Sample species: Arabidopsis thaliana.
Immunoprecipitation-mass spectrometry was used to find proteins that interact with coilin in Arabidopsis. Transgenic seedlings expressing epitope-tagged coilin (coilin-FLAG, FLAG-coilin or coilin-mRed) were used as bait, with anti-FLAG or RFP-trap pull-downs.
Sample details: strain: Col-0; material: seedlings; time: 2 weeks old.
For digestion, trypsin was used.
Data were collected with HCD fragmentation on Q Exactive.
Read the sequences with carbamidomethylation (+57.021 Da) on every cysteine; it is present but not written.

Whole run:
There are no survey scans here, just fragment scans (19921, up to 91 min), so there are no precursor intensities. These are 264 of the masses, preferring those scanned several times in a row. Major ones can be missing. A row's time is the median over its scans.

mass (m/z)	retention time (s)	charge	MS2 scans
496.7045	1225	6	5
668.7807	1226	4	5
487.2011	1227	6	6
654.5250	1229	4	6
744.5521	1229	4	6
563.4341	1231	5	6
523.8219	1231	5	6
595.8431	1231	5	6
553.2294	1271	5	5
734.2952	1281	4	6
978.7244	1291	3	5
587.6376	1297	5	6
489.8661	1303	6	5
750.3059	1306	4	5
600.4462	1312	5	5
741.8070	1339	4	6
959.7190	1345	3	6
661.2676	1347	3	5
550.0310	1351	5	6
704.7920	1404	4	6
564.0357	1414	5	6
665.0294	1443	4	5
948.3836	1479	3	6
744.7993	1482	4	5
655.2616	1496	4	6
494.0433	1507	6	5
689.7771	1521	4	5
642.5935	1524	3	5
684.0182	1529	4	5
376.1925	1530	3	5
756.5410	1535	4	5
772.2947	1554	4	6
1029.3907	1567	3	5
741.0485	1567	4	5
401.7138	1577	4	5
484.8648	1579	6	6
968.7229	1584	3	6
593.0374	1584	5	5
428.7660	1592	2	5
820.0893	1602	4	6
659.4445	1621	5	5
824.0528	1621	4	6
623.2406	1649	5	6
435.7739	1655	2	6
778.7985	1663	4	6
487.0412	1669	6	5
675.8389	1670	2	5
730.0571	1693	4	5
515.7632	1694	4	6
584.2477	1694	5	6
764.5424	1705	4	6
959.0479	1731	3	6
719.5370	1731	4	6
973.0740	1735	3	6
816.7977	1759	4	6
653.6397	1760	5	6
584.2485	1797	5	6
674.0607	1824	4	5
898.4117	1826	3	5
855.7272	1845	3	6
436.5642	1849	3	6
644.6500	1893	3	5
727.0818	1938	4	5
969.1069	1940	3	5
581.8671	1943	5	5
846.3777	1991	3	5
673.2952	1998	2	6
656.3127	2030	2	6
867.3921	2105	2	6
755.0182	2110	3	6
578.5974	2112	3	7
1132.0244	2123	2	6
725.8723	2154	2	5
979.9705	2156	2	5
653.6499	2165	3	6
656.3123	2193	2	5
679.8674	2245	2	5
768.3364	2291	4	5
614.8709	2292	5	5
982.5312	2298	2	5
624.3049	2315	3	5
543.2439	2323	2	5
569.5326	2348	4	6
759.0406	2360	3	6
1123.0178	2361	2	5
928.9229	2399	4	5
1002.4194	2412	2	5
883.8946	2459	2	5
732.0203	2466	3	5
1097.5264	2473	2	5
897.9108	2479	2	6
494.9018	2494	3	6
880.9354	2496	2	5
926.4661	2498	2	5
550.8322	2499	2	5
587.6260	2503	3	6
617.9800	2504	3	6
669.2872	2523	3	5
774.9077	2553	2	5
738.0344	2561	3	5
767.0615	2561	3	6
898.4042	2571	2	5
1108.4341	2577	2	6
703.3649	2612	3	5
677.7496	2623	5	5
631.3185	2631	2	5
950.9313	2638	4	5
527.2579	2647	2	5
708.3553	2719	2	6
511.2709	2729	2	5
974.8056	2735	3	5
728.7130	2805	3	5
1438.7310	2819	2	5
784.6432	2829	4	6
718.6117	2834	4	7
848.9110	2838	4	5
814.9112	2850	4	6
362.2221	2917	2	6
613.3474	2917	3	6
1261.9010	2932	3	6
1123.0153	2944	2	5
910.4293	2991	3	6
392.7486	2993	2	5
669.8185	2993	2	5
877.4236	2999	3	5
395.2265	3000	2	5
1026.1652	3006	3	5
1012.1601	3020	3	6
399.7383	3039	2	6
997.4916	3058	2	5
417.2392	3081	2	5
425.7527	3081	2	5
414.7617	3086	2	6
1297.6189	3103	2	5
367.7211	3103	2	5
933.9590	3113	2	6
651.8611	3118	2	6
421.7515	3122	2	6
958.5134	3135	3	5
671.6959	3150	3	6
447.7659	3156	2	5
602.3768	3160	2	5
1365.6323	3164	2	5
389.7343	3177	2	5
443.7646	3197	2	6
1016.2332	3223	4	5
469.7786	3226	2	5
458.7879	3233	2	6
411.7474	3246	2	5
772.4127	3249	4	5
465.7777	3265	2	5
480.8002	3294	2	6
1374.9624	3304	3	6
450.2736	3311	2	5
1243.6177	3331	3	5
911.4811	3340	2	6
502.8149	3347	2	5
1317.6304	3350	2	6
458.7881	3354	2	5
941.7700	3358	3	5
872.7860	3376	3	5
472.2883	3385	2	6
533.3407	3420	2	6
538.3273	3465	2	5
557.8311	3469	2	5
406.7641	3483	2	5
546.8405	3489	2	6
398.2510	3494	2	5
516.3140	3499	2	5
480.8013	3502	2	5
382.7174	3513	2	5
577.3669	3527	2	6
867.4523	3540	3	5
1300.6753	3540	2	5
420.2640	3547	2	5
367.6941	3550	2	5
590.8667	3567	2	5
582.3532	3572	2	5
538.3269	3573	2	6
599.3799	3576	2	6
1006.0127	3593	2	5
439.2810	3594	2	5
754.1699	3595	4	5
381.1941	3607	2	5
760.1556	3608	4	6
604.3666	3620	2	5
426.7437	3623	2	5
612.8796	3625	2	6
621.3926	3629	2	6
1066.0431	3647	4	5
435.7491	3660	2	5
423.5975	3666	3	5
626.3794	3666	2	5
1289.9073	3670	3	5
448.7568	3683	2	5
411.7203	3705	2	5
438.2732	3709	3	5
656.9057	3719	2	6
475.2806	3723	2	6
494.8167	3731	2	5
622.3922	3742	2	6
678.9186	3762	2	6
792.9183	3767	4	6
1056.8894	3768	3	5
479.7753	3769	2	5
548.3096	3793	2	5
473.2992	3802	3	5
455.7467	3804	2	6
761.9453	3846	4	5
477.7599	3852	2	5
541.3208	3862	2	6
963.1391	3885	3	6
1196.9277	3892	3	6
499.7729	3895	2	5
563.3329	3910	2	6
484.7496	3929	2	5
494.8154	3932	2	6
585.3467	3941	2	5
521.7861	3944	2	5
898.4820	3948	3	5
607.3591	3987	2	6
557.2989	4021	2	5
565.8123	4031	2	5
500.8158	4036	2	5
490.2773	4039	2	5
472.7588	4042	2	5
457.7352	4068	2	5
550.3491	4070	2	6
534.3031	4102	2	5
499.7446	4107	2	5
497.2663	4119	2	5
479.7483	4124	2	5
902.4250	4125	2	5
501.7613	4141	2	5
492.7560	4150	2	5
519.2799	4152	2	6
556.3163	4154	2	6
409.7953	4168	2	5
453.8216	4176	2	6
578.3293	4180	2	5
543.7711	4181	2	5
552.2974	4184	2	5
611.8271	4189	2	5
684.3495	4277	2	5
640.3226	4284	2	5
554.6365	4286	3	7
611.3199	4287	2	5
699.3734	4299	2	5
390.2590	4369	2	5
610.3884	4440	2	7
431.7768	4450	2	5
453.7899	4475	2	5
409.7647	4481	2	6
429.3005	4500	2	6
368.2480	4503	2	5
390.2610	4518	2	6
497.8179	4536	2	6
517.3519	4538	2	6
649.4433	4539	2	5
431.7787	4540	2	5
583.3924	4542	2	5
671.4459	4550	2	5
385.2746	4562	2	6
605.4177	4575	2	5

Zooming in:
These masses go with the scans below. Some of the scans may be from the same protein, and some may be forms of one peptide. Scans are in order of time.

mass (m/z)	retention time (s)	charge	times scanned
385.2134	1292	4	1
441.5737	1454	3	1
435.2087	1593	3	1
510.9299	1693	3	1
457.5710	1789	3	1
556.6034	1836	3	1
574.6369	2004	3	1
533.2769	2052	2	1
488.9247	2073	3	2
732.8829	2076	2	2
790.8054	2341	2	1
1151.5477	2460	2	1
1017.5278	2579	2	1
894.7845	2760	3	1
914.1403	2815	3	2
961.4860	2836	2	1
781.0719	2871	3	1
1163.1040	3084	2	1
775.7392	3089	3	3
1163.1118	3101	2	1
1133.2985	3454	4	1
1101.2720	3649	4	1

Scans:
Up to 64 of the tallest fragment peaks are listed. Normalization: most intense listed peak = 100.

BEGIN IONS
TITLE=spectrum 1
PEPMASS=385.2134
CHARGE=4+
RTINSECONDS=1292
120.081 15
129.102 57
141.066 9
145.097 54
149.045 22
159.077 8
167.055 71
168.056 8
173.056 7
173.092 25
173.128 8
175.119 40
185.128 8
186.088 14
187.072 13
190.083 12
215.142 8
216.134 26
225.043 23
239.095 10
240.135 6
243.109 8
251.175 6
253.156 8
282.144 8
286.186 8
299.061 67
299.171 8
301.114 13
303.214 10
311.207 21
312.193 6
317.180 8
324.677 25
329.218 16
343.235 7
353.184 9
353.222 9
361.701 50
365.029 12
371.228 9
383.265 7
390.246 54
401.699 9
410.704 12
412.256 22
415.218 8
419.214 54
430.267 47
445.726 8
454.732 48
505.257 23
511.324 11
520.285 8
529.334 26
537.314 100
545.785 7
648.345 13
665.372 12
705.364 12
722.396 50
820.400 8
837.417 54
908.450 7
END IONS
Sequence: SKITVTADGQFSKR
Match confidence: 0.99
Alternative assignments: none in contention
Peak identities: immonium F at 120.08 | internal TA-CO at 145.10 | internal AD-CO at 159.08 | internal DG at 173.06 | internal TA at 173.09 | y1 at 175.12 | internal GQ at 186.09 | internal AD at 187.07 | b2 at 216.13 | y2-NH3 at 286.19 | internal DGQ at 301.11 | y2 at 303.21 | b3-H2O at 311.21 | b3-NH3 at 312.19 | y5-NH3++ at 324.68 | b3 at 329.22 | internal KIT at 343.24 | y6-NH3++ at 353.18 | y6++ at 361.70 | y3 at 390.25 | y7-NH3++ at 410.70 | b4-H2O at 412.26 | y7++ at 419.21 | b4 at 430.27 | y8-H2O++ at 445.73 | y8++ at 454.73 | y9++ at 505.26 | b5-H2O at 511.32 | y4-NH3 at 520.29 | b5 at 529.33 | y4 at 537.31 | y10-H2O++ at 545.79 | y5-NH3 at 648.35 | y5 at 665.37 | y6-NH3 at 705.36 | y6 at 722.40 | y7-NH3 at 820.40 | y7 at 837.42 | y8 at 908.45

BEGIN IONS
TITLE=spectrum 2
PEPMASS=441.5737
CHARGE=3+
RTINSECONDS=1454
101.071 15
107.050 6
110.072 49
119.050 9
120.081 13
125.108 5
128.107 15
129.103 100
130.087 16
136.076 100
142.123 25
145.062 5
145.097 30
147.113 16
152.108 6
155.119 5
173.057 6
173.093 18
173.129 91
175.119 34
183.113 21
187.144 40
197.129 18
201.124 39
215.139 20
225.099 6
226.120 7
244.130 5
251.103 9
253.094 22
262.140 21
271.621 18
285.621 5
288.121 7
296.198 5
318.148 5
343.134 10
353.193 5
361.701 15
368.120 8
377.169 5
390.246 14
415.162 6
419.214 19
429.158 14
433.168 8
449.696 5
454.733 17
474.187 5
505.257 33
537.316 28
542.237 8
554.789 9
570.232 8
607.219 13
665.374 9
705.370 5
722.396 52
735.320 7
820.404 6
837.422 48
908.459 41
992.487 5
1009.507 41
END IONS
Compared with scan 1, the neutral mass is about 215.13 Da lighter. The peaks in common include that scan's y5, y6, y6++, y7, y7++, y8, y8++ and y9++. Shifted by that mass: scan 1's b4 to 215.14 (b2 here).
Sequence: ITVTADGQFSKR
Match confidence: 0.99
Alternative assignments: none in contention
Peak identities: immonium Q at 101.07 | immonium F at 120.08 | y1 at 175.12 | a2 at 187.14 | b2-H2O at 197.13 | b2 at 215.14 | internal TAD at 288.12 | b3-H2O at 296.20 | y6++ at 361.70 | y3 at 390.25 | y7++ at 419.21 | y8++ at 454.73 | y9++ at 505.26 | y4 at 537.32 | y10++ at 554.79 | y5 at 665.37 | y6-NH3 at 705.37 | y6 at 722.40 | y7-NH3 at 820.40 | y7 at 837.42 | y8 at 908.46 | y9-NH3 at 992.49 | y9 at 1009.51

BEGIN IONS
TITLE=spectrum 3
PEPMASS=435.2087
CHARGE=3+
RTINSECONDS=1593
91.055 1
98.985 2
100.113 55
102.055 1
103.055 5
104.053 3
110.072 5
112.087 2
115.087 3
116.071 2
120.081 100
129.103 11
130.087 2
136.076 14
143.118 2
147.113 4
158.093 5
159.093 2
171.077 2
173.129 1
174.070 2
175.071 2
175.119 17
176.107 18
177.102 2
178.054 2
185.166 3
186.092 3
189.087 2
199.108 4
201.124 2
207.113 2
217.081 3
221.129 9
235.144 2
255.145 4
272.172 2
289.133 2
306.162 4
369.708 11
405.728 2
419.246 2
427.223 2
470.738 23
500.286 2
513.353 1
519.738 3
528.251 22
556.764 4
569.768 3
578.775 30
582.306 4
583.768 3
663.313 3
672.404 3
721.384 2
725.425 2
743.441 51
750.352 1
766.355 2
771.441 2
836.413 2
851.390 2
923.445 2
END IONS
Sequence: FTDSDRYIMR
Match confidence: 0.99
Alternative assignments: none in contention
Peak identities: immonium M at 104.05 | immonium R-NH3 at 112.09 | immonium F at 120.08 | immonium Y at 136.08 | y1-NH3 at 158.09 | y1 at 175.12 | internal TD-CO at 189.09 | internal TD at 217.08 | a2 at 221.13 | y2-NH3 at 289.13 | y2 at 306.16 | y5++ at 369.71 | y3 at 419.25 | y6++ at 427.22 | y7++ at 470.74 | y8-NH3++ at 519.74 | y8++ at 528.25 | y9-H2O++ at 569.77 | y9++ at 578.78 | y4 at 582.31 | y5-NH3 at 721.38 | y6-NH3 at 836.41 | y7-NH3 at 923.45

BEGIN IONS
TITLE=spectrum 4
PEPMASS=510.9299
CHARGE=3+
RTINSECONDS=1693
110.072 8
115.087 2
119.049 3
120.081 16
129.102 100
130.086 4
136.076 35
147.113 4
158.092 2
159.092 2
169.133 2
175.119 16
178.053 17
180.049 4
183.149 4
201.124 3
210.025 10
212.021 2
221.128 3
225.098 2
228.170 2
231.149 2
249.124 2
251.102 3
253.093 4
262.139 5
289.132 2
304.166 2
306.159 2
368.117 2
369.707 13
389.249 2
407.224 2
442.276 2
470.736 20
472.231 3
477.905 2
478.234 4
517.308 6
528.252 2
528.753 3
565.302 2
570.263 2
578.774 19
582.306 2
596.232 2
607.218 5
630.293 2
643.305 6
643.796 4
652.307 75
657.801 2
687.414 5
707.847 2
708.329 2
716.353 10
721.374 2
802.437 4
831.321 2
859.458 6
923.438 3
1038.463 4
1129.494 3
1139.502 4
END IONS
Compared with scan 3, the neutral mass is about 227.16 Da heavier. The peaks in common include that scan's y1, y2, y4, y5++, y7++, y8++ and y9++.
Sequence: VKFTDSDRYIMR
Match confidence: 0.99
Alternative assignments: none in contention
Peak identities: immonium F at 120.08 | immonium Y at 136.08 | y1-NH3 at 158.09 | y1 at 175.12 | internal FT-CO at 221.13 | b2 at 228.17 | internal FT at 249.12 | y2-NH3 at 289.13 | y2 at 306.16 | y5++ at 369.71 | y7++ at 470.74 | y11+++ at 477.91 | y8++ at 528.25 | y9-NH3++ at 570.26 | y9++ at 578.77 | y4 at 582.31 | y10-H2O++ at 643.31 | y10-NH3++ at 643.80 | y10++ at 652.31 | y11-NH3++ at 707.85 | y11++ at 716.35 | y5-NH3 at 721.37 | y7-NH3 at 923.44 | y8-NH3 at 1038.46 | y9-NH3 at 1139.50

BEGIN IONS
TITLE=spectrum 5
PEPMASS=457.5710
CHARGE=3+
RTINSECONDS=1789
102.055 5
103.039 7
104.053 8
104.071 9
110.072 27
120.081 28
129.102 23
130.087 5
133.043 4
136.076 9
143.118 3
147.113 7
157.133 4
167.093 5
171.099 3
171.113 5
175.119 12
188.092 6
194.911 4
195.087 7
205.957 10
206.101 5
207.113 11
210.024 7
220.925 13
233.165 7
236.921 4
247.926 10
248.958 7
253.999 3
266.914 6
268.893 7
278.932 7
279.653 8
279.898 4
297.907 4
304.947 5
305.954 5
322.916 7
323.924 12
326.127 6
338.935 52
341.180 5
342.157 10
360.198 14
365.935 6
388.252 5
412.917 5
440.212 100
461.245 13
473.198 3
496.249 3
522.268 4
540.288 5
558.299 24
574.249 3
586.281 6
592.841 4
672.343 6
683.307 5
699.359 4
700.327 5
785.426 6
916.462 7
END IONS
Sequence: IFGHMLNPTGQR
Match confidence: 0.99
Alternative assignments: none in contention
Peak identities: immonium M at 104.05 | immonium H at 110.07 | immonium F at 120.08 | y1 at 175.12 | a2 at 233.17 | y5++ at 279.65 | internal GHM at 326.13 | b6-H2O++ at 341.18 | internal FGH at 342.16 | y3 at 360.20 | y4 at 461.25 | internal FGHM at 473.20 | y5-H2O at 540.29 | y5 at 558.30 | b5 at 586.28 | y6 at 672.34 | b6 at 699.36 | y7 at 785.43 | y8 at 916.46

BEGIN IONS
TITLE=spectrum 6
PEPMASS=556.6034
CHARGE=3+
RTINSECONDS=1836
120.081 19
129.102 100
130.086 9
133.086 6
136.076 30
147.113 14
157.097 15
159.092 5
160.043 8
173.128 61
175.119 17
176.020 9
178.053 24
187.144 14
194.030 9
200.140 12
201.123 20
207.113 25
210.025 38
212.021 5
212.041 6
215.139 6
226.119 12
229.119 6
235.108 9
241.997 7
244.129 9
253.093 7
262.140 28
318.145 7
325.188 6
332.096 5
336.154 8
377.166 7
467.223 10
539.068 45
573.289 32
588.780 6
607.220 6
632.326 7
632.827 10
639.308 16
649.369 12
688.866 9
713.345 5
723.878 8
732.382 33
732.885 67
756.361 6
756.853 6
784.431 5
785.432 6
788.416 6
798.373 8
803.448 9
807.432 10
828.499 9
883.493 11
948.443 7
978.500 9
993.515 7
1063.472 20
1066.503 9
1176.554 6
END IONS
Sequence: GVSFTIDCSKPVDDK
Match confidence: 0.99
Alternative assignments: none in contention
Peak identities: immonium F at 120.08 | a2 at 129.10 | y1-NH3 at 130.09 | y1 at 147.11 | b2 at 157.10 | b3-H2O at 226.12 | b3 at 244.13 | y2 at 262.14 | internal SFT-H2O at 318.15 | internal SFT at 336.15 | y3 at 377.17 | y5 at 573.29 | y10++ at 588.78 | y11++ at 639.31 | y13++ at 756.36 | y7 at 788.42 | y8 at 948.44 | y9 at 1063.47 | y10 at 1176.55

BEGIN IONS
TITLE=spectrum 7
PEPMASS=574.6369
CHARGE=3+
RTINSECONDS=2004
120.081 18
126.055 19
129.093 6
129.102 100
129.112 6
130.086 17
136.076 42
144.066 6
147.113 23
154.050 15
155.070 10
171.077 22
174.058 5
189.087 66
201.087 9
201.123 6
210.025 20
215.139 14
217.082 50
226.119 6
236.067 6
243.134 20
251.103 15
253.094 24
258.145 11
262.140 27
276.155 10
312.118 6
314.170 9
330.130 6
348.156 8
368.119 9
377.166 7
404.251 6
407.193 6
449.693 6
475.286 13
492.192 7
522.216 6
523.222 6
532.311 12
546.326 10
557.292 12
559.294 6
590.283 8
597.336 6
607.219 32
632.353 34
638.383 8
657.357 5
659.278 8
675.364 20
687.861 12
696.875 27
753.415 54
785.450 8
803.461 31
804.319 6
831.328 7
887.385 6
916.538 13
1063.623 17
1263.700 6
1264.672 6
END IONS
Sequence: SELEAEFIKEAAKEK
Match confidence: 0.99
Alternative assignments: none in contention
Peak identities: immonium F at 120.08 | y1-H2O at 129.10 | y1-NH3 at 130.09 | y1 at 147.11 | a2 at 189.09 | internal EA at 201.09 | internal EL-CO at 215.14 | b2 at 217.08 | internal EL at 243.13 | y2-H2O at 258.15 | y2 at 276.16 | internal EAE-H2O at 312.12 | internal LEA at 314.17 | internal EAE at 330.13 | internal AEF at 348.16 | y3 at 404.25 | y4 at 475.29 | y9++ at 532.31 | y5 at 546.33 | y11++ at 632.35 | y6-H2O at 657.36 | b6 at 659.28 | y6 at 675.36 | y12-H2O++ at 687.86 | y12++ at 696.88 | y13++ at 753.42 | y7-H2O at 785.45 | y7 at 803.46 | y8 at 916.54 | y9 at 1063.62 | y11 at 1263.70

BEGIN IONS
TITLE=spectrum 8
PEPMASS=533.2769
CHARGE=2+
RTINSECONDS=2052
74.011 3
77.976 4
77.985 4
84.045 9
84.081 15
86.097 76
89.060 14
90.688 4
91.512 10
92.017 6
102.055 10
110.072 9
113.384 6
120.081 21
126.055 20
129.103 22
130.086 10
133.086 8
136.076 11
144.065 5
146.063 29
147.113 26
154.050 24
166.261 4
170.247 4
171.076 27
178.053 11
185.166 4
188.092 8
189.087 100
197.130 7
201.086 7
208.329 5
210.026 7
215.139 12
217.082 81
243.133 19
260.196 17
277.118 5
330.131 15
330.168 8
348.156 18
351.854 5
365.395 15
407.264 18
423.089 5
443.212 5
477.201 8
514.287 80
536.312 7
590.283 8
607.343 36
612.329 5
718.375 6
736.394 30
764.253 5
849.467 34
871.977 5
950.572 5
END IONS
Compared with scan 7, this peptide measures about 656.35 Da lighter. Recurring here: that scan's b2 and y1. Moved by the same mass: that scan's y8 to 260.20 (y2 here), y9 to 407.26 (y3 here), y11 to 607.34 (y5 here).
Sequence: SELEAEFIK
Match confidence: 0.99
Alternative assignments: none in contention
Peak identities: immonium E-H2O at 84.05 | immonium K-NH3 at 84.08 | immonium L/I at 86.10 | immonium E at 102.06 | immonium F at 120.08 | y1-H2O at 129.10 | y1-NH3 at 130.09 | y1 at 147.11 | a2 at 189.09 | internal EA at 201.09 | internal EL-CO at 215.14 | b2 at 217.08 | internal EL at 243.13 | y2 at 260.20 | internal EF at 277.12 | internal EAE at 330.13 | b3 at 330.17 | internal AEF at 348.16 | y3 at 407.26 | internal ELEA at 443.21 | internal EAEF at 477.20 | y4 at 536.31 | y5 at 607.34 | y6-H2O at 718.38 | y6 at 736.39 | y7 at 849.47

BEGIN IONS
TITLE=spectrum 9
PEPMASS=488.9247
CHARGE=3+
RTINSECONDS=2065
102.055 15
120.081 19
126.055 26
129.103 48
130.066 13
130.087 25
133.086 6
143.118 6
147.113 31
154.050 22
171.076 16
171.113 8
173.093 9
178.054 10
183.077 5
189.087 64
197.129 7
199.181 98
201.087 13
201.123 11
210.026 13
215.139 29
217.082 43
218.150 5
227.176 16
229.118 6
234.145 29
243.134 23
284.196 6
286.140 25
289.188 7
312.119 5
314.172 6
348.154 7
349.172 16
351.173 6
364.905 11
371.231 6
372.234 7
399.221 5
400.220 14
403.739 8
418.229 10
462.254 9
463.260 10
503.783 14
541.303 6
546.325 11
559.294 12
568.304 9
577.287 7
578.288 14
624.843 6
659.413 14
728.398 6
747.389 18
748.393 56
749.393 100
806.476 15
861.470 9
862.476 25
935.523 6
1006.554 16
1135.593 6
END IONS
Relative to scan 7, this peptide measures about 257.14 Da lighter. The peaks in common include that scan's b2 and y1. Moved by the same mass: scan 7's y4 to 218.15 (y2 here), y5 to 289.19 (y3 here), y6 to 418.23 (y4 here), y7 to 546.33 (y5 here), y8 to 659.41 (y6 here).
Sequence: SELEAEFIKEAAK
Match confidence: 0.99
Alternative assignments: none in contention
Peak identities: immonium E at 102.06 | immonium F at 120.08 | y1-H2O at 129.10 | y1-NH3 at 130.09 | y1 at 147.11 | a2 at 189.09 | y2-NH3 at 201.12 | b2 at 217.08 | y2 at 218.15 | y3 at 289.19 | internal LEA at 314.17 | internal AEF at 348.15 | internal IKE at 371.23 | y4-H2O at 400.22 | y7++ at 403.74 | y4 at 418.23 | y9++ at 503.78 | y5 at 546.33 | y10-H2O++ at 559.29 | y10++ at 568.30 | y11++ at 624.84 | y6 at 659.41 | y7 at 806.48 | y8 at 935.52 | y9 at 1006.55 | y10 at 1135.59

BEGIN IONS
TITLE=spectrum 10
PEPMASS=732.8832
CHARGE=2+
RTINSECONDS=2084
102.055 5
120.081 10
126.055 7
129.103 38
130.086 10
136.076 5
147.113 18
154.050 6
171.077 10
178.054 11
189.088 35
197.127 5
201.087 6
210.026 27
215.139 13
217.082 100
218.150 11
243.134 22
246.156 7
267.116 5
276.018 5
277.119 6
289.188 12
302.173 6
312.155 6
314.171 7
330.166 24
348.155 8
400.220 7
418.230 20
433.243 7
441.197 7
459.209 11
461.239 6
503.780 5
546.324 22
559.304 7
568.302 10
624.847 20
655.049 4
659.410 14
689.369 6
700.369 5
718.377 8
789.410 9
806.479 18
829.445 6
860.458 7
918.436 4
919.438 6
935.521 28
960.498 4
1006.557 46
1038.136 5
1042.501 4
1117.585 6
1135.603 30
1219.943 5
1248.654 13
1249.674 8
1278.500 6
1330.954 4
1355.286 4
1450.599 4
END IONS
The same neutral mass as scan 9, at another charge and at about the same time. Shared peaks include that scan's y6, y7, y8, y9, y9++, y10, y10++ and y11++.
Sequence: SELEAEFIKEAAK
Match confidence: 0.99
Alternative assignments: none in contention
Peak identities: immonium E at 102.06 | immonium F at 120.08 | y1-H2O at 129.10 | y1-NH3 at 130.09 | y1 at 147.11 | a2 at 189.09 | internal EA at 201.09 | internal EL-CO at 215.14 | b2 at 217.08 | y2 at 218.15 | internal EL at 243.13 | internal EF at 277.12 | y3 at 289.19 | a3 at 302.17 | b3-H2O at 312.16 | internal LEA at 314.17 | b3 at 330.17 | internal AEF at 348.16 | y4-H2O at 400.22 | y4 at 418.23 | b4-H2O at 441.20 | b4 at 459.21 | internal AEFI at 461.24 | y9++ at 503.78 | y5 at 546.32 | y10-H2O++ at 559.30 | y10++ at 568.30 | y11++ at 624.85 | y6 at 659.41 | y12++ at 689.37 | y7 at 806.48 | b8 at 919.44 | y8 at 935.52 | y9 at 1006.56 | y10-H2O at 1117.59 | y10 at 1135.60

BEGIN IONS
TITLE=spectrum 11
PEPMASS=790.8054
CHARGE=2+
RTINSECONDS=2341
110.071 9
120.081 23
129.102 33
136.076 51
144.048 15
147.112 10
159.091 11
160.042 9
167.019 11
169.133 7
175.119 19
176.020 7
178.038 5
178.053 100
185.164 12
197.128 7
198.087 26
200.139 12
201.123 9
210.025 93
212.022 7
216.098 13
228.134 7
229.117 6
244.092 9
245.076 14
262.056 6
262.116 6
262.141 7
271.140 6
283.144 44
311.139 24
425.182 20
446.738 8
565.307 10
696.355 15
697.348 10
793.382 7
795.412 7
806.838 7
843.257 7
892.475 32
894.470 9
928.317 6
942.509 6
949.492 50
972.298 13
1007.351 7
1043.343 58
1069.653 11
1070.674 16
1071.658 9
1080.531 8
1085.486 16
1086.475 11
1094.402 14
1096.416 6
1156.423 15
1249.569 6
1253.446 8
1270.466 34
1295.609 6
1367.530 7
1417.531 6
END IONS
Sequence: YFNIAENEGEEED plus a sodium ion in place of a proton (+21.982 Da), site not determined
Match confidence: 0.90
Alternative assignments: none in contention
Peak identities: immonium F at 120.08 | immonium Y at 136.08 | y2-H2O at 245.08 | a2 at 283.14 | b2 at 311.14 | b3 at 425.18 | y7 at 843.26 | y8 at 972.30 | y9 at 1043.34 | y10 at 1156.42 | y11-NH3 at 1253.45 | y11 at 1270.47 | y12 at 1417.53

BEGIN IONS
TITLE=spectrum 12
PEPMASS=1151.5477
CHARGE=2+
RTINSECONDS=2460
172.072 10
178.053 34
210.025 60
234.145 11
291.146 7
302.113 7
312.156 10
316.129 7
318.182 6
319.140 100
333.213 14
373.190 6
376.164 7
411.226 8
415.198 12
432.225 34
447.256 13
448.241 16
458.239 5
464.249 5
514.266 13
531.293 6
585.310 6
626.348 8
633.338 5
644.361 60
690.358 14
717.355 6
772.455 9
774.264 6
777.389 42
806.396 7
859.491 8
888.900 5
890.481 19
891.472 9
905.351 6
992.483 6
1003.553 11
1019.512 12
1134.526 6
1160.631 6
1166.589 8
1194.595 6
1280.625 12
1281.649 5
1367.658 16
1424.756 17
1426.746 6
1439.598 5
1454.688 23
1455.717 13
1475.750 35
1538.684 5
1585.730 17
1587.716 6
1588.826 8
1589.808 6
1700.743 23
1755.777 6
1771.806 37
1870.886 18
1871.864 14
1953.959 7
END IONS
Sequence: NGFLVADMSSNFCSKPVDVSK
Match confidence: 0.99
Alternative assignments: none in contention
Peak identities: b2 at 172.07 | y2 at 234.15 | a3 at 291.15 | b3-NH3 at 302.11 | internal PVD at 312.16 | internal GFL at 318.18 | b3 at 319.14 | y3 at 333.21 | internal CSK at 376.16 | internal PVDV at 411.23 | b4-NH3 at 415.20 | b4 at 432.23 | y4 at 448.24 | b5-NH3 at 514.27 | b5 at 531.29 | b6-NH3 at 585.31 | y6-H2O at 626.35 | y6 at 644.36 | b7 at 717.36 | y7 at 772.46 | y8 at 859.49 | y18++ at 992.48 | y9 at 1019.51 | y10 at 1166.59 | y11 at 1280.63 | y12 at 1367.66 | y13 at 1454.69 | y14 at 1585.73 | y15 at 1700.74 | b16 at 1755.78 | y16 at 1771.81 | y17 at 1870.89

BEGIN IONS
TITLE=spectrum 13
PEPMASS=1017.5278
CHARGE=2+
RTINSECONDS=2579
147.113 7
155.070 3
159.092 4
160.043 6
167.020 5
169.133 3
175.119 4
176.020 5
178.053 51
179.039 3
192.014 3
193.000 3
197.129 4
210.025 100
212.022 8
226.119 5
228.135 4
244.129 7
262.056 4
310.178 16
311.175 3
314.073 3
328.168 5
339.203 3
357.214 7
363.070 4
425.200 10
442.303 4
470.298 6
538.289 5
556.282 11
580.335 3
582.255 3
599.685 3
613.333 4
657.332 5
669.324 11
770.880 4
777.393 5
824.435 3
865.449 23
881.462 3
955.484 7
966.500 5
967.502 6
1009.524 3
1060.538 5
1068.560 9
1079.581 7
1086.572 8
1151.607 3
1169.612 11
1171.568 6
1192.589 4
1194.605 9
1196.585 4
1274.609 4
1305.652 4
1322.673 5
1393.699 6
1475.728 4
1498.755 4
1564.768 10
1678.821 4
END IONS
Sequence: KDLIGNAQDITPVMLDYK
Match confidence: 0.99
Alternative assignments: none in contention
Peak identities: y1 at 147.11 | b2-H2O at 226.12 | b2 at 244.13 | y2 at 310.18 | internal PVM at 328.17 | b3-H2O at 339.20 | b3 at 357.21 | y3 at 425.20 | a4 at 442.30 | b4 at 470.30 | y4 at 538.29 | internal PVMLD at 556.28 | y5 at 669.32 | y7 at 865.45 | b9 at 955.48 | y8 at 966.50 | y8 isotope at 967.50 | b10 at 1068.56 | y9 at 1079.58 | b11-H2O at 1151.61 | b11 at 1169.61 | y10 at 1194.61 | y11-NH3 at 1305.65 | y11 at 1322.67 | y12 at 1393.70 | y14 at 1564.77

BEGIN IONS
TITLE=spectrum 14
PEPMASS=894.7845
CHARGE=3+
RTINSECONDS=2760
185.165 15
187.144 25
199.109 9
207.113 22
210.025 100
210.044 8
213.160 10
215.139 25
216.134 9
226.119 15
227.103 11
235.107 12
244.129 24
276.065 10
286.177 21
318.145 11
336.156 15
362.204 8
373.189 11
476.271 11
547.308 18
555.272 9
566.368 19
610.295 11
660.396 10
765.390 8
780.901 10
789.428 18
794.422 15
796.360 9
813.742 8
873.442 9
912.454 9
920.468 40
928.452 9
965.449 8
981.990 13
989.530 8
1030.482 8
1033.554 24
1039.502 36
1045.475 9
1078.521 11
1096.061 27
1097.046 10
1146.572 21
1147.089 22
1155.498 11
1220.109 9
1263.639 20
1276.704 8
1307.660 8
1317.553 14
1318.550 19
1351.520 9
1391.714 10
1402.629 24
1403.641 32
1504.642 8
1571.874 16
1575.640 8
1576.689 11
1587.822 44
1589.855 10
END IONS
Relative to scan 6, the neutral mass is about 1014.54 Da heavier. The peaks in common include scan 6's b3. Moved by the same mass, divided by the ion's charge: scan 6's y2 to 1276.70 (y11 here), y3 to 1391.71 (y12 here), y5 to 1587.82 (y14 here), y10++ to 1096.06 (y19++ here), y11++ to 1146.57 (y20++ here).
Sequence: GVSFTIDCSKPVDDKIMEIASLEK
Match confidence: 0.99
Alternative assignments: none in contention
Peak identities: a3 at 216.13 | b3-H2O at 226.12 | b3 at 244.13 | internal SFT-H2O at 318.15 | internal SFT at 336.16 | internal FTI at 362.20 | b4-H2O at 373.19 | y4 at 476.27 | y5 at 547.31 | y6 at 660.40 | y7 at 789.43 | y14++ at 794.42 | y21+++ at 813.74 | y8 at 920.47 | y17++ at 981.99 | y9 at 1033.55 | y18++ at 1039.50 | y19++ at 1096.06 | y20++ at 1146.57 | y21++ at 1220.11 | y22++ at 1263.64 | y11 at 1276.70 | y12 at 1391.71 | b14-NH3 at 1504.64 | y14 at 1587.82

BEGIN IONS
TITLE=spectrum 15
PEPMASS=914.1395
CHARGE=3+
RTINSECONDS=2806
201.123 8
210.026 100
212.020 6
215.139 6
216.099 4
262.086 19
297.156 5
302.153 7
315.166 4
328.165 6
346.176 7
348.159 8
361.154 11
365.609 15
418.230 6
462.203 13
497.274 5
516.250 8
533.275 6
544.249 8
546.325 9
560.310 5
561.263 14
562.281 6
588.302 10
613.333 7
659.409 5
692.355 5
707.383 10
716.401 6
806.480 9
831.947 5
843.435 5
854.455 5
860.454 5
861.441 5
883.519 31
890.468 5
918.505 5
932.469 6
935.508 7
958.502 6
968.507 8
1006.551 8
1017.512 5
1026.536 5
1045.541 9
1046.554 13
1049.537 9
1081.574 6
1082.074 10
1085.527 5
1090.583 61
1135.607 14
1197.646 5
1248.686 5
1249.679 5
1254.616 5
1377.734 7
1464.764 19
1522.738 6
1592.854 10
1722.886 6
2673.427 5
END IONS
Against scan 9, the neutral mass is about 1275.64 Da heavier. Recurring here: scan 9's y4, y5, y6, y7, y8, y9 and y10.
Sequence: SLM[Oxidation]NVPFTLEKSELEAEFIKEAAK
Match confidence: 0.99
Alternative assignments: none in contention
Peak identities: b2 at 201.12 | internal PFT-H2O at 328.17 | internal PFT at 346.18 | b3 at 348.16 | internal M[Oxidation]NV at 361.15 | y4 at 418.23 | b4 at 462.20 | b5-CH4SO at 497.27 | a5 at 533.28 | b5-NH3 at 544.25 | y5 at 546.33 | b5 at 561.26 | internal PFTLE at 588.30 | y6 at 659.41 | internal PFTLEK at 716.40 | y7 at 806.48 | y15++ at 861.44 | y8-NH3 at 918.51 | y8 at 935.51 | y17++ at 968.51 | y9 at 1006.55 | y19-H2O++ at 1081.57 | y19-NH3++ at 1082.07 | y19++ at 1090.58 | y10 at 1135.61 | y11 at 1248.69 | y11 isotope at 1249.68 | y12 at 1377.73 | y13 at 1464.76 | y14 at 1592.85

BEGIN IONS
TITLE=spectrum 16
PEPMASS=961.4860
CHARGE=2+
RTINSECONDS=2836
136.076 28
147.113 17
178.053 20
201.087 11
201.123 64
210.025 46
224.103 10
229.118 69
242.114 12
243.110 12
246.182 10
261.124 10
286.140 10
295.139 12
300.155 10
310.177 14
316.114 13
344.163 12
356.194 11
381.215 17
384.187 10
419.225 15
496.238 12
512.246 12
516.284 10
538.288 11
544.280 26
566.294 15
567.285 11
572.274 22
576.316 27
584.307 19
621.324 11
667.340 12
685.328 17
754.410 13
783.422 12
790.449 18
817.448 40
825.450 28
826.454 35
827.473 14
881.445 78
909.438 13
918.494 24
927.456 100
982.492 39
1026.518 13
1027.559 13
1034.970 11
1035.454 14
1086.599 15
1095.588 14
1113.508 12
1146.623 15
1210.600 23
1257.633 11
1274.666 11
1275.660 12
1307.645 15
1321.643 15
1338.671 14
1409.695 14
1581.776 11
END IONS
Relative to scan 13, the neutral mass is about 112.08 Da lighter. Shared peaks include scan 13's y1, y2 and y4. Moved by the same mass: that scan's y11 to 1210.60 (y10 here).
Sequence: DLIGNAQDITPVM[Oxidation]LDYK
Match confidence: 0.99
Alternative assignments: none in contention
Peak identities: immonium Y at 136.08 | y1 at 147.11 | a2 at 201.12 | b2 at 229.12 | internal GNA at 243.11 | y2 at 310.18 | internal PVM[Oxidation] at 344.16 | internal IGNA at 356.19 | b4-H2O at 381.22 | b5-NH3 at 496.24 | y4 at 538.29 | b6-H2O at 566.29 | b6-NH3 at 567.29 | internal PVM[Oxidation]LD at 572.27 | b6 at 584.31 | y5-CH4SO at 621.32 | y5 at 685.33 | y7-CH4SO at 817.45 | y7 at 881.45 | y8-CH4SO at 918.49 | y8 at 982.49 | y9 at 1095.59 | y10 at 1210.60 | y11-CH4SO at 1274.67 | y11-CH4SO isotope at 1275.66 | y11-NH3 at 1321.64 | y11 at 1338.67 | y12 at 1409.70

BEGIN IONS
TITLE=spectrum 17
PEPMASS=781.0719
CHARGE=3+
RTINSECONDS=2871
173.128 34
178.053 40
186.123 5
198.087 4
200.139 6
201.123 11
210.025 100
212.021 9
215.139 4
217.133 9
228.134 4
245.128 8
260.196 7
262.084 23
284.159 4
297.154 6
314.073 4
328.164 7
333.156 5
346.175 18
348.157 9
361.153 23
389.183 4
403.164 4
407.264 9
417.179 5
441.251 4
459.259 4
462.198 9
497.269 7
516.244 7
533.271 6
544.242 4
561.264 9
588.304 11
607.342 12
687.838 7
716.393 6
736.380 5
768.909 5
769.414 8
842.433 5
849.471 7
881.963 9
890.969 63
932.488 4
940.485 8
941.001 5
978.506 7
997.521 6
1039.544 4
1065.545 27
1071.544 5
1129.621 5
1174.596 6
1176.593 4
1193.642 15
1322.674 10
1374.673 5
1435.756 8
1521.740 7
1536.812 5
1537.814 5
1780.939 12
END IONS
Compared with scan 15, this peptide measures about 399.20 Da lighter. Shared peaks include that scan's b2, b3, b4 and b5. Moved by the same mass, divided by the ion's charge: scan 15's y9 to 607.34 (y5 here), y11 to 849.47 (y7 here), y13 to 1065.55 (y9 here), y14 to 1193.64 (y10 here), y17++ to 768.91 (y13++ here).
Sequence: SLM[Oxidation]NVPFTLEKSELEAEFIK
Match confidence: 0.99
Alternative assignments: none in contention
Peak identities: a2 at 173.13 | b2 at 201.12 | internal TL at 215.14 | internal PF-CO at 217.13 | internal PF at 245.13 | y2 at 260.20 | internal M[Oxidation]N at 262.08 | b3-CH4SO at 284.16 | internal PFT-H2O at 328.16 | internal PFT at 346.18 | b3 at 348.16 | internal M[Oxidation]NV at 361.15 | y3 at 407.26 | internal PFTL at 459.26 | b4 at 462.20 | b5-CH4SO at 497.27 | y9++ at 533.27 | b5-NH3 at 544.24 | b5 at 561.26 | internal PFTLE at 588.30 | y5 at 607.34 | internal PFTLEK at 716.39 | y6 at 736.38 | y13++ at 768.91 | y13++ isotope at 769.41 | y14++ at 842.43 | y7 at 849.47 | y15-H2O++ at 881.96 | y15++ at 890.97 | y8 at 978.51 | y17++ at 997.52 | y9 at 1065.55 | y10-NH3 at 1176.59 | y10 at 1193.64 | y11 at 1322.67 | y12 at 1435.76 | y13 at 1536.81 | y13 isotope at 1537.81 | y15 at 1780.94

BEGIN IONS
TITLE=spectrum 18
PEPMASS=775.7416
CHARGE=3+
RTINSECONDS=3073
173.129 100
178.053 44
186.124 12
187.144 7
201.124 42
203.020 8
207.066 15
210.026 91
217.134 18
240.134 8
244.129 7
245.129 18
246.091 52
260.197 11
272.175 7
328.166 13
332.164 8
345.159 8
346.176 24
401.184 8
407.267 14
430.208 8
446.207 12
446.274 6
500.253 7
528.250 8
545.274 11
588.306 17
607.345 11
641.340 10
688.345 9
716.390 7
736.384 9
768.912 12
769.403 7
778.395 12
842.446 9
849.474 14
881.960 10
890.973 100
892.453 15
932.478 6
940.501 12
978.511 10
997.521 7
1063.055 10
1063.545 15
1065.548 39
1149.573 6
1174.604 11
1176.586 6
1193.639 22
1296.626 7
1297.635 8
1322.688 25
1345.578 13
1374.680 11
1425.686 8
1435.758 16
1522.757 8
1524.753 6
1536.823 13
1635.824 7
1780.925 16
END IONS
Relative to scan 17, this peptide measures about 15.99 Da lighter. Shared peaks include that scan's y11, y12, y13, y13++, y14++, y15, y15++ and y17++. Moved by the same mass: scan 17's b3 to 332.16, b4 to 446.21, b5 to 545.27.
Sequence: SLMNVPFTLEKSELEAEFIK
Match confidence: 0.99
Alternative assignments: none in contention
Peak identities: a2 at 173.13 | b2 at 201.12 | internal PF-CO at 217.13 | internal PF at 245.13 | internal MN at 246.09 | y2 at 260.20 | internal PFT-H2O at 328.17 | b3 at 332.16 | internal MNV at 345.16 | internal PFT at 346.18 | y3 at 407.27 | b4 at 446.21 | b5-NH3 at 528.25 | b5 at 545.27 | internal PFTLE at 588.31 | y5 at 607.35 | y6 at 736.38 | y13++ at 768.91 | y14++ at 842.45 | y7 at 849.47 | y15-H2O++ at 881.96 | y15++ at 890.97 | y16++ at 940.50 | y8 at 978.51 | y17++ at 997.52 | y18++ at 1063.06 | y9 at 1065.55 | y10 at 1193.64 | y11 at 1322.69 | y12 at 1435.76 | y13 at 1536.82 | y15 at 1780.93

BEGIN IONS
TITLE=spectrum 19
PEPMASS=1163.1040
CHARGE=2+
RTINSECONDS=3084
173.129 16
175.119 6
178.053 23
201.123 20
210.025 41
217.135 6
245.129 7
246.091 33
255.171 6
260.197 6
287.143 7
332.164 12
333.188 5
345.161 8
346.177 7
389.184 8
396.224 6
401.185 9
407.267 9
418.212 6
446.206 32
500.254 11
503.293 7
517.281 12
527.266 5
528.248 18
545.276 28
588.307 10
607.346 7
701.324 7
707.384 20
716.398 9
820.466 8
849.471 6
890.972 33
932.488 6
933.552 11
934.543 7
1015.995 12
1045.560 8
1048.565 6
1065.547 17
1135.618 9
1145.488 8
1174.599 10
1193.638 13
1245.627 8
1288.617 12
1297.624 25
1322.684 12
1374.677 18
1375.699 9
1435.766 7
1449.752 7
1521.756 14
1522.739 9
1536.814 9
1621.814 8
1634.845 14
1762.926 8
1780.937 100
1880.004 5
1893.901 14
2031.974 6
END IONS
Same neutral mass as scan 18, at another charge and at about the same time. The peaks in common include that scan's y7, y9, y10, y11, y12, y13, y15 and y15++.
Sequence: SLMNVPFTLEKSELEAEFIK
Match confidence: 0.99
Alternative assignments: none in contention
Peak identities: a2 at 173.13 | b2 at 201.12 | internal PF-CO at 217.14 | internal PF at 245.13 | internal MN at 246.09 | y2 at 260.20 | b3 at 332.16 | internal MNV at 345.16 | internal PFT at 346.18 | y3 at 407.27 | a4 at 418.21 | b4 at 446.21 | a5 at 517.28 | b5-H2O at 527.27 | b5-NH3 at 528.25 | b5 at 545.28 | internal PFTLE at 588.31 | y5 at 607.35 | internal PFTLEK at 716.40 | y7 at 849.47 | y15++ at 890.97 | y9 at 1065.55 | y10 at 1193.64 | y11 at 1322.68 | y12 at 1435.77 | y13 at 1536.81 | y15-H2O at 1762.93 | y15 at 1780.94 | y16 at 1880.00

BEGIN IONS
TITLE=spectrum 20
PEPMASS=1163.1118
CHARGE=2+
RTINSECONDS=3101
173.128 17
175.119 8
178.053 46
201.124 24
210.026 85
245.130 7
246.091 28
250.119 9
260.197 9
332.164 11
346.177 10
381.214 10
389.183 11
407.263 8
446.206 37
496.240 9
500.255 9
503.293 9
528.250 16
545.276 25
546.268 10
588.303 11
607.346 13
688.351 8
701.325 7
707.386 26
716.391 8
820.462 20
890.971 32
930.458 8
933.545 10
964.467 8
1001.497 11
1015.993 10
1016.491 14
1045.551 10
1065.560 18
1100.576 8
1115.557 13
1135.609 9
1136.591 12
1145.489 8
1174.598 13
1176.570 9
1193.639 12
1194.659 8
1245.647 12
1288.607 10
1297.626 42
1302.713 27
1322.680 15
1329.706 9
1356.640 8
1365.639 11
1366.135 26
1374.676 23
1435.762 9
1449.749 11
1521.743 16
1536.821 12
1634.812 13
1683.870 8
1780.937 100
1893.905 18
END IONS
Same neutral mass as scan 18, in a different charge state and at about the same time. Recurring here: scan 18's y3, y5, y10, y11, y12, y13, y15 and y15++.
Sequence: SLMNVPFTLEKSELEAEFIK
Match confidence: 0.90
Alternative assignments: none in contention
Peak identities: a2 at 173.13 | b2 at 201.12 | y2 at 260.20 | b3 at 332.16 | internal PFT at 346.18 | y3 at 407.26 | b4 at 446.21 | b5-NH3 at 528.25 | b5 at 545.28 | internal PFTLE at 588.30 | y5 at 607.35 | y15++ at 890.97 | b10-NH3 at 1115.56 | y10 at 1193.64 | y11 at 1322.68 | y12 at 1435.76 | y13 at 1536.82 | y14 at 1683.87 | y15 at 1780.94

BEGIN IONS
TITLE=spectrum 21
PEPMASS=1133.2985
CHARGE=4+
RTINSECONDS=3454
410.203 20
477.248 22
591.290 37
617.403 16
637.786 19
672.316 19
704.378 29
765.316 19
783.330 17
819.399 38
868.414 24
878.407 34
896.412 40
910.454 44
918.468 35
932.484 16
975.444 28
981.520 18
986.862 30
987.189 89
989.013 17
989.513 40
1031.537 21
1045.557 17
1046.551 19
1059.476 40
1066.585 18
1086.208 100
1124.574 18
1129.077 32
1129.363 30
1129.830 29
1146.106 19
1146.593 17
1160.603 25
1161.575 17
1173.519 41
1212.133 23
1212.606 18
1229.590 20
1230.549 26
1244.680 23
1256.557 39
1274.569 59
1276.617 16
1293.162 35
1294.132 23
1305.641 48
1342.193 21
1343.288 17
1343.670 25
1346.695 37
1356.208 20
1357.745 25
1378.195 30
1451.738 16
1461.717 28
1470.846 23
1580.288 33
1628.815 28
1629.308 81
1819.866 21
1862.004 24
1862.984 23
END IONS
Sequence: IHDENSSLYNTPPCFGIYMCGLVFEDLLEQGGLKEVEKK
Match confidence: 0.90
Alternative assignments: none in contention
Peak identities: internal NTPP at 410.20 | b11++ at 637.79 | internal PPCFGI at 672.32 | b7-H2O at 765.32 | b7 at 783.33 | a8 at 868.41 | b8-H2O at 878.41 | b8 at 896.41 | b9 at 1059.48 | y28+++ at 1086.21 | y20++ at 1146.11 | b10 at 1173.52 | y11 at 1244.68 | b11-H2O at 1256.56 | b11 at 1274.57 | y22++ at 1293.16 | b35+++ at 1343.29 | y24++ at 1378.20 | y25++ at 1451.74 | y13 at 1470.85 | y27++ at 1580.29 | y28++ at 1628.82 | y28++ isotope at 1629.31 | y16 at 1862.00

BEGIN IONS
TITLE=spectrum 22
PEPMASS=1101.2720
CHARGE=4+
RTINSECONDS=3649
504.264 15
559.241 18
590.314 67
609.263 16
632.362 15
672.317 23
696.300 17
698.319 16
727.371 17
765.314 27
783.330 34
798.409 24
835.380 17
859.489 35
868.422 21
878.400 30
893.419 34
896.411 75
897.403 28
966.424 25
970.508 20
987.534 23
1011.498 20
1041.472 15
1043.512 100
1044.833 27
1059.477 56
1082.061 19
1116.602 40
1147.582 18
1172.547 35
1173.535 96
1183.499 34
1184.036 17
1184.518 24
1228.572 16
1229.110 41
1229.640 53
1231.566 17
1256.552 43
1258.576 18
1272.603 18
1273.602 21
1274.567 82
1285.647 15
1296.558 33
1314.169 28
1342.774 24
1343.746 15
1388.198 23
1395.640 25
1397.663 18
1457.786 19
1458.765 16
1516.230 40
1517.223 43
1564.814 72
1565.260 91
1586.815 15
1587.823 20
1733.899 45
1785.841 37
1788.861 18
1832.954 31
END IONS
Against scan 21, this peptide measures about 128.11 Da lighter. Shared peaks include scan 21's b7, b8, b9, b10 and b11. Moved by the same mass, divided by the ion's charge: scan 21's y16 to 1733.90 (y15 here), y20++ to 1082.06 (y19++ here), y22++ to 1229.11 (y21++ here), y24++ to 1314.17 (y23++ here), y27++ to 1516.23 (y26++ here).
Sequence: IHDENSSLYNTPPCFGIYMCGLVFEDLLEQGGLKEVEK
Match confidence: 0.99
Alternative assignments: none in contention
Peak identities: y4 at 504.26 | b5 at 609.26 | y5 at 632.36 | internal PPCFGI at 672.32 | b6 at 696.30 | b7-H2O at 765.31 | b7 at 783.33 | y8 at 859.49 | a8 at 868.42 | b8-H2O at 878.40 | b8 at 896.41 | y9-NH3 at 970.51 | y9 at 987.53 | b9-H2O at 1041.47 | y27+++ at 1043.51 | b9 at 1059.48 | y19++ at 1082.06 | y10 at 1116.60 | y20++ at 1147.58 | b10 at 1173.54 | y21++ at 1229.11 | b11-H2O at 1256.55 | b11 at 1274.57 | y22++ at 1285.65 | y23++ at 1314.17 | y12 at 1342.77 | y13 at 1457.79 | y26++ at 1516.23 | y14 at 1586.82 | y14 isotope at 1587.82 | y15 at 1733.90 | y16 at 1832.95

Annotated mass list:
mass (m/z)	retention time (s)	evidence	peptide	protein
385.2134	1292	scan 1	SKITVTADGQFSKR	RPL22B (or a close relative)
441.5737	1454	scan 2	ITVTADGQFSKR	RPL22B (or a close relative)
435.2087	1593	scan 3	FTDSDRYIMR	RPS28A
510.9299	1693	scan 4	VKFTDSDRYIMR	RPS28A
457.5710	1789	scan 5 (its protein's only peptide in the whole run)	IFGHMLNPTGQR	Small ribosomal subunit protein mS33 (A0A5S9YBM0) (rests on one peptide)
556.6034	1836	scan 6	GVSFTIDCSKPVDDK	RPL22B (or a close relative)
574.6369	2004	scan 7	SELEAEFIKEAAKEK	PSAT1 (or a close relative)
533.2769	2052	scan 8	SELEAEFIK	PSAT1 (or a close relative)
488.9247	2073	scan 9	SELEAEFIKEAAK	PSAT1 (or a close relative)
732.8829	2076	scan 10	SELEAEFIKEAAK	PSAT1 (or a close relative)
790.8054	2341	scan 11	YFNIAENEGEEED, carrying a sodium ion in place of a proton (+21.982 Da) at an undetermined site	RPL22B
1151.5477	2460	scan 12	NGFLVADMSSNFCSKPVDVSK	PSAT1
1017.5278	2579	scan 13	KDLIGNAQDITPVMLDYK	PSAT1
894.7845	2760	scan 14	GVSFTIDCSKPVDDKIMEIASLEK	RPL22B (or a close relative)
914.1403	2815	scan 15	SLM[Oxidation]NVPFTLEKSELEAEFIKEAAK	PSAT1 (or a close relative)
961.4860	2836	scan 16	DLIGNAQDITPVM[Oxidation]LDYK	PSAT1
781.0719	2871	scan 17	SLM[Oxidation]NVPFTLEKSELEAEFIK	PSAT1 (or a close relative)
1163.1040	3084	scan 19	SLMNVPFTLEKSELEAEFIK	PSAT1 (or a close relative)
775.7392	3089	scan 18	SLMNVPFTLEKSELEAEFIK	PSAT1 (or a close relative)
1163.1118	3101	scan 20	SLMNVPFTLEKSELEAEFIK	PSAT1 (or a close relative)
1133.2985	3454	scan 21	IHDENSSLYNTPPCFGIYMCGLVFEDLLEQGGLKEVEKK	PSAT1
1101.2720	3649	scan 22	IHDENSSLYNTPPCFGIYMCGLVFEDLLEQGGLKEVEK	PSAT1

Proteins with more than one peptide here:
- Scans 1, 2, 6, 11 and 14: 5 peptides of Large ribosomal subunit protein eL22z (RPL22B, Q9M9W1). These scans cover residues 15-38, 64-77 and 112-124 of its 124 residues. 4 of the peptides could also come from a close relative.
- Scans 3 and 4: 2 peptides of Small ribosomal subunit protein eS28z/eS28y (RPS28A, Q9SR73). These scans cover residues 28-39 of its 64 residues.
- Scans 7, 8, 9, 10, 12, 13, 15, 16, 17, 18, 19, 20, 21 and 22: 10 peptides of Phosphoserine aminotransferase 1, chloroplastic (PSAT1, Q96255). These scans cover residues 235-255, 279-335 and 364-389 of its 430 residues. 5 of the peptides could also come from a close relative.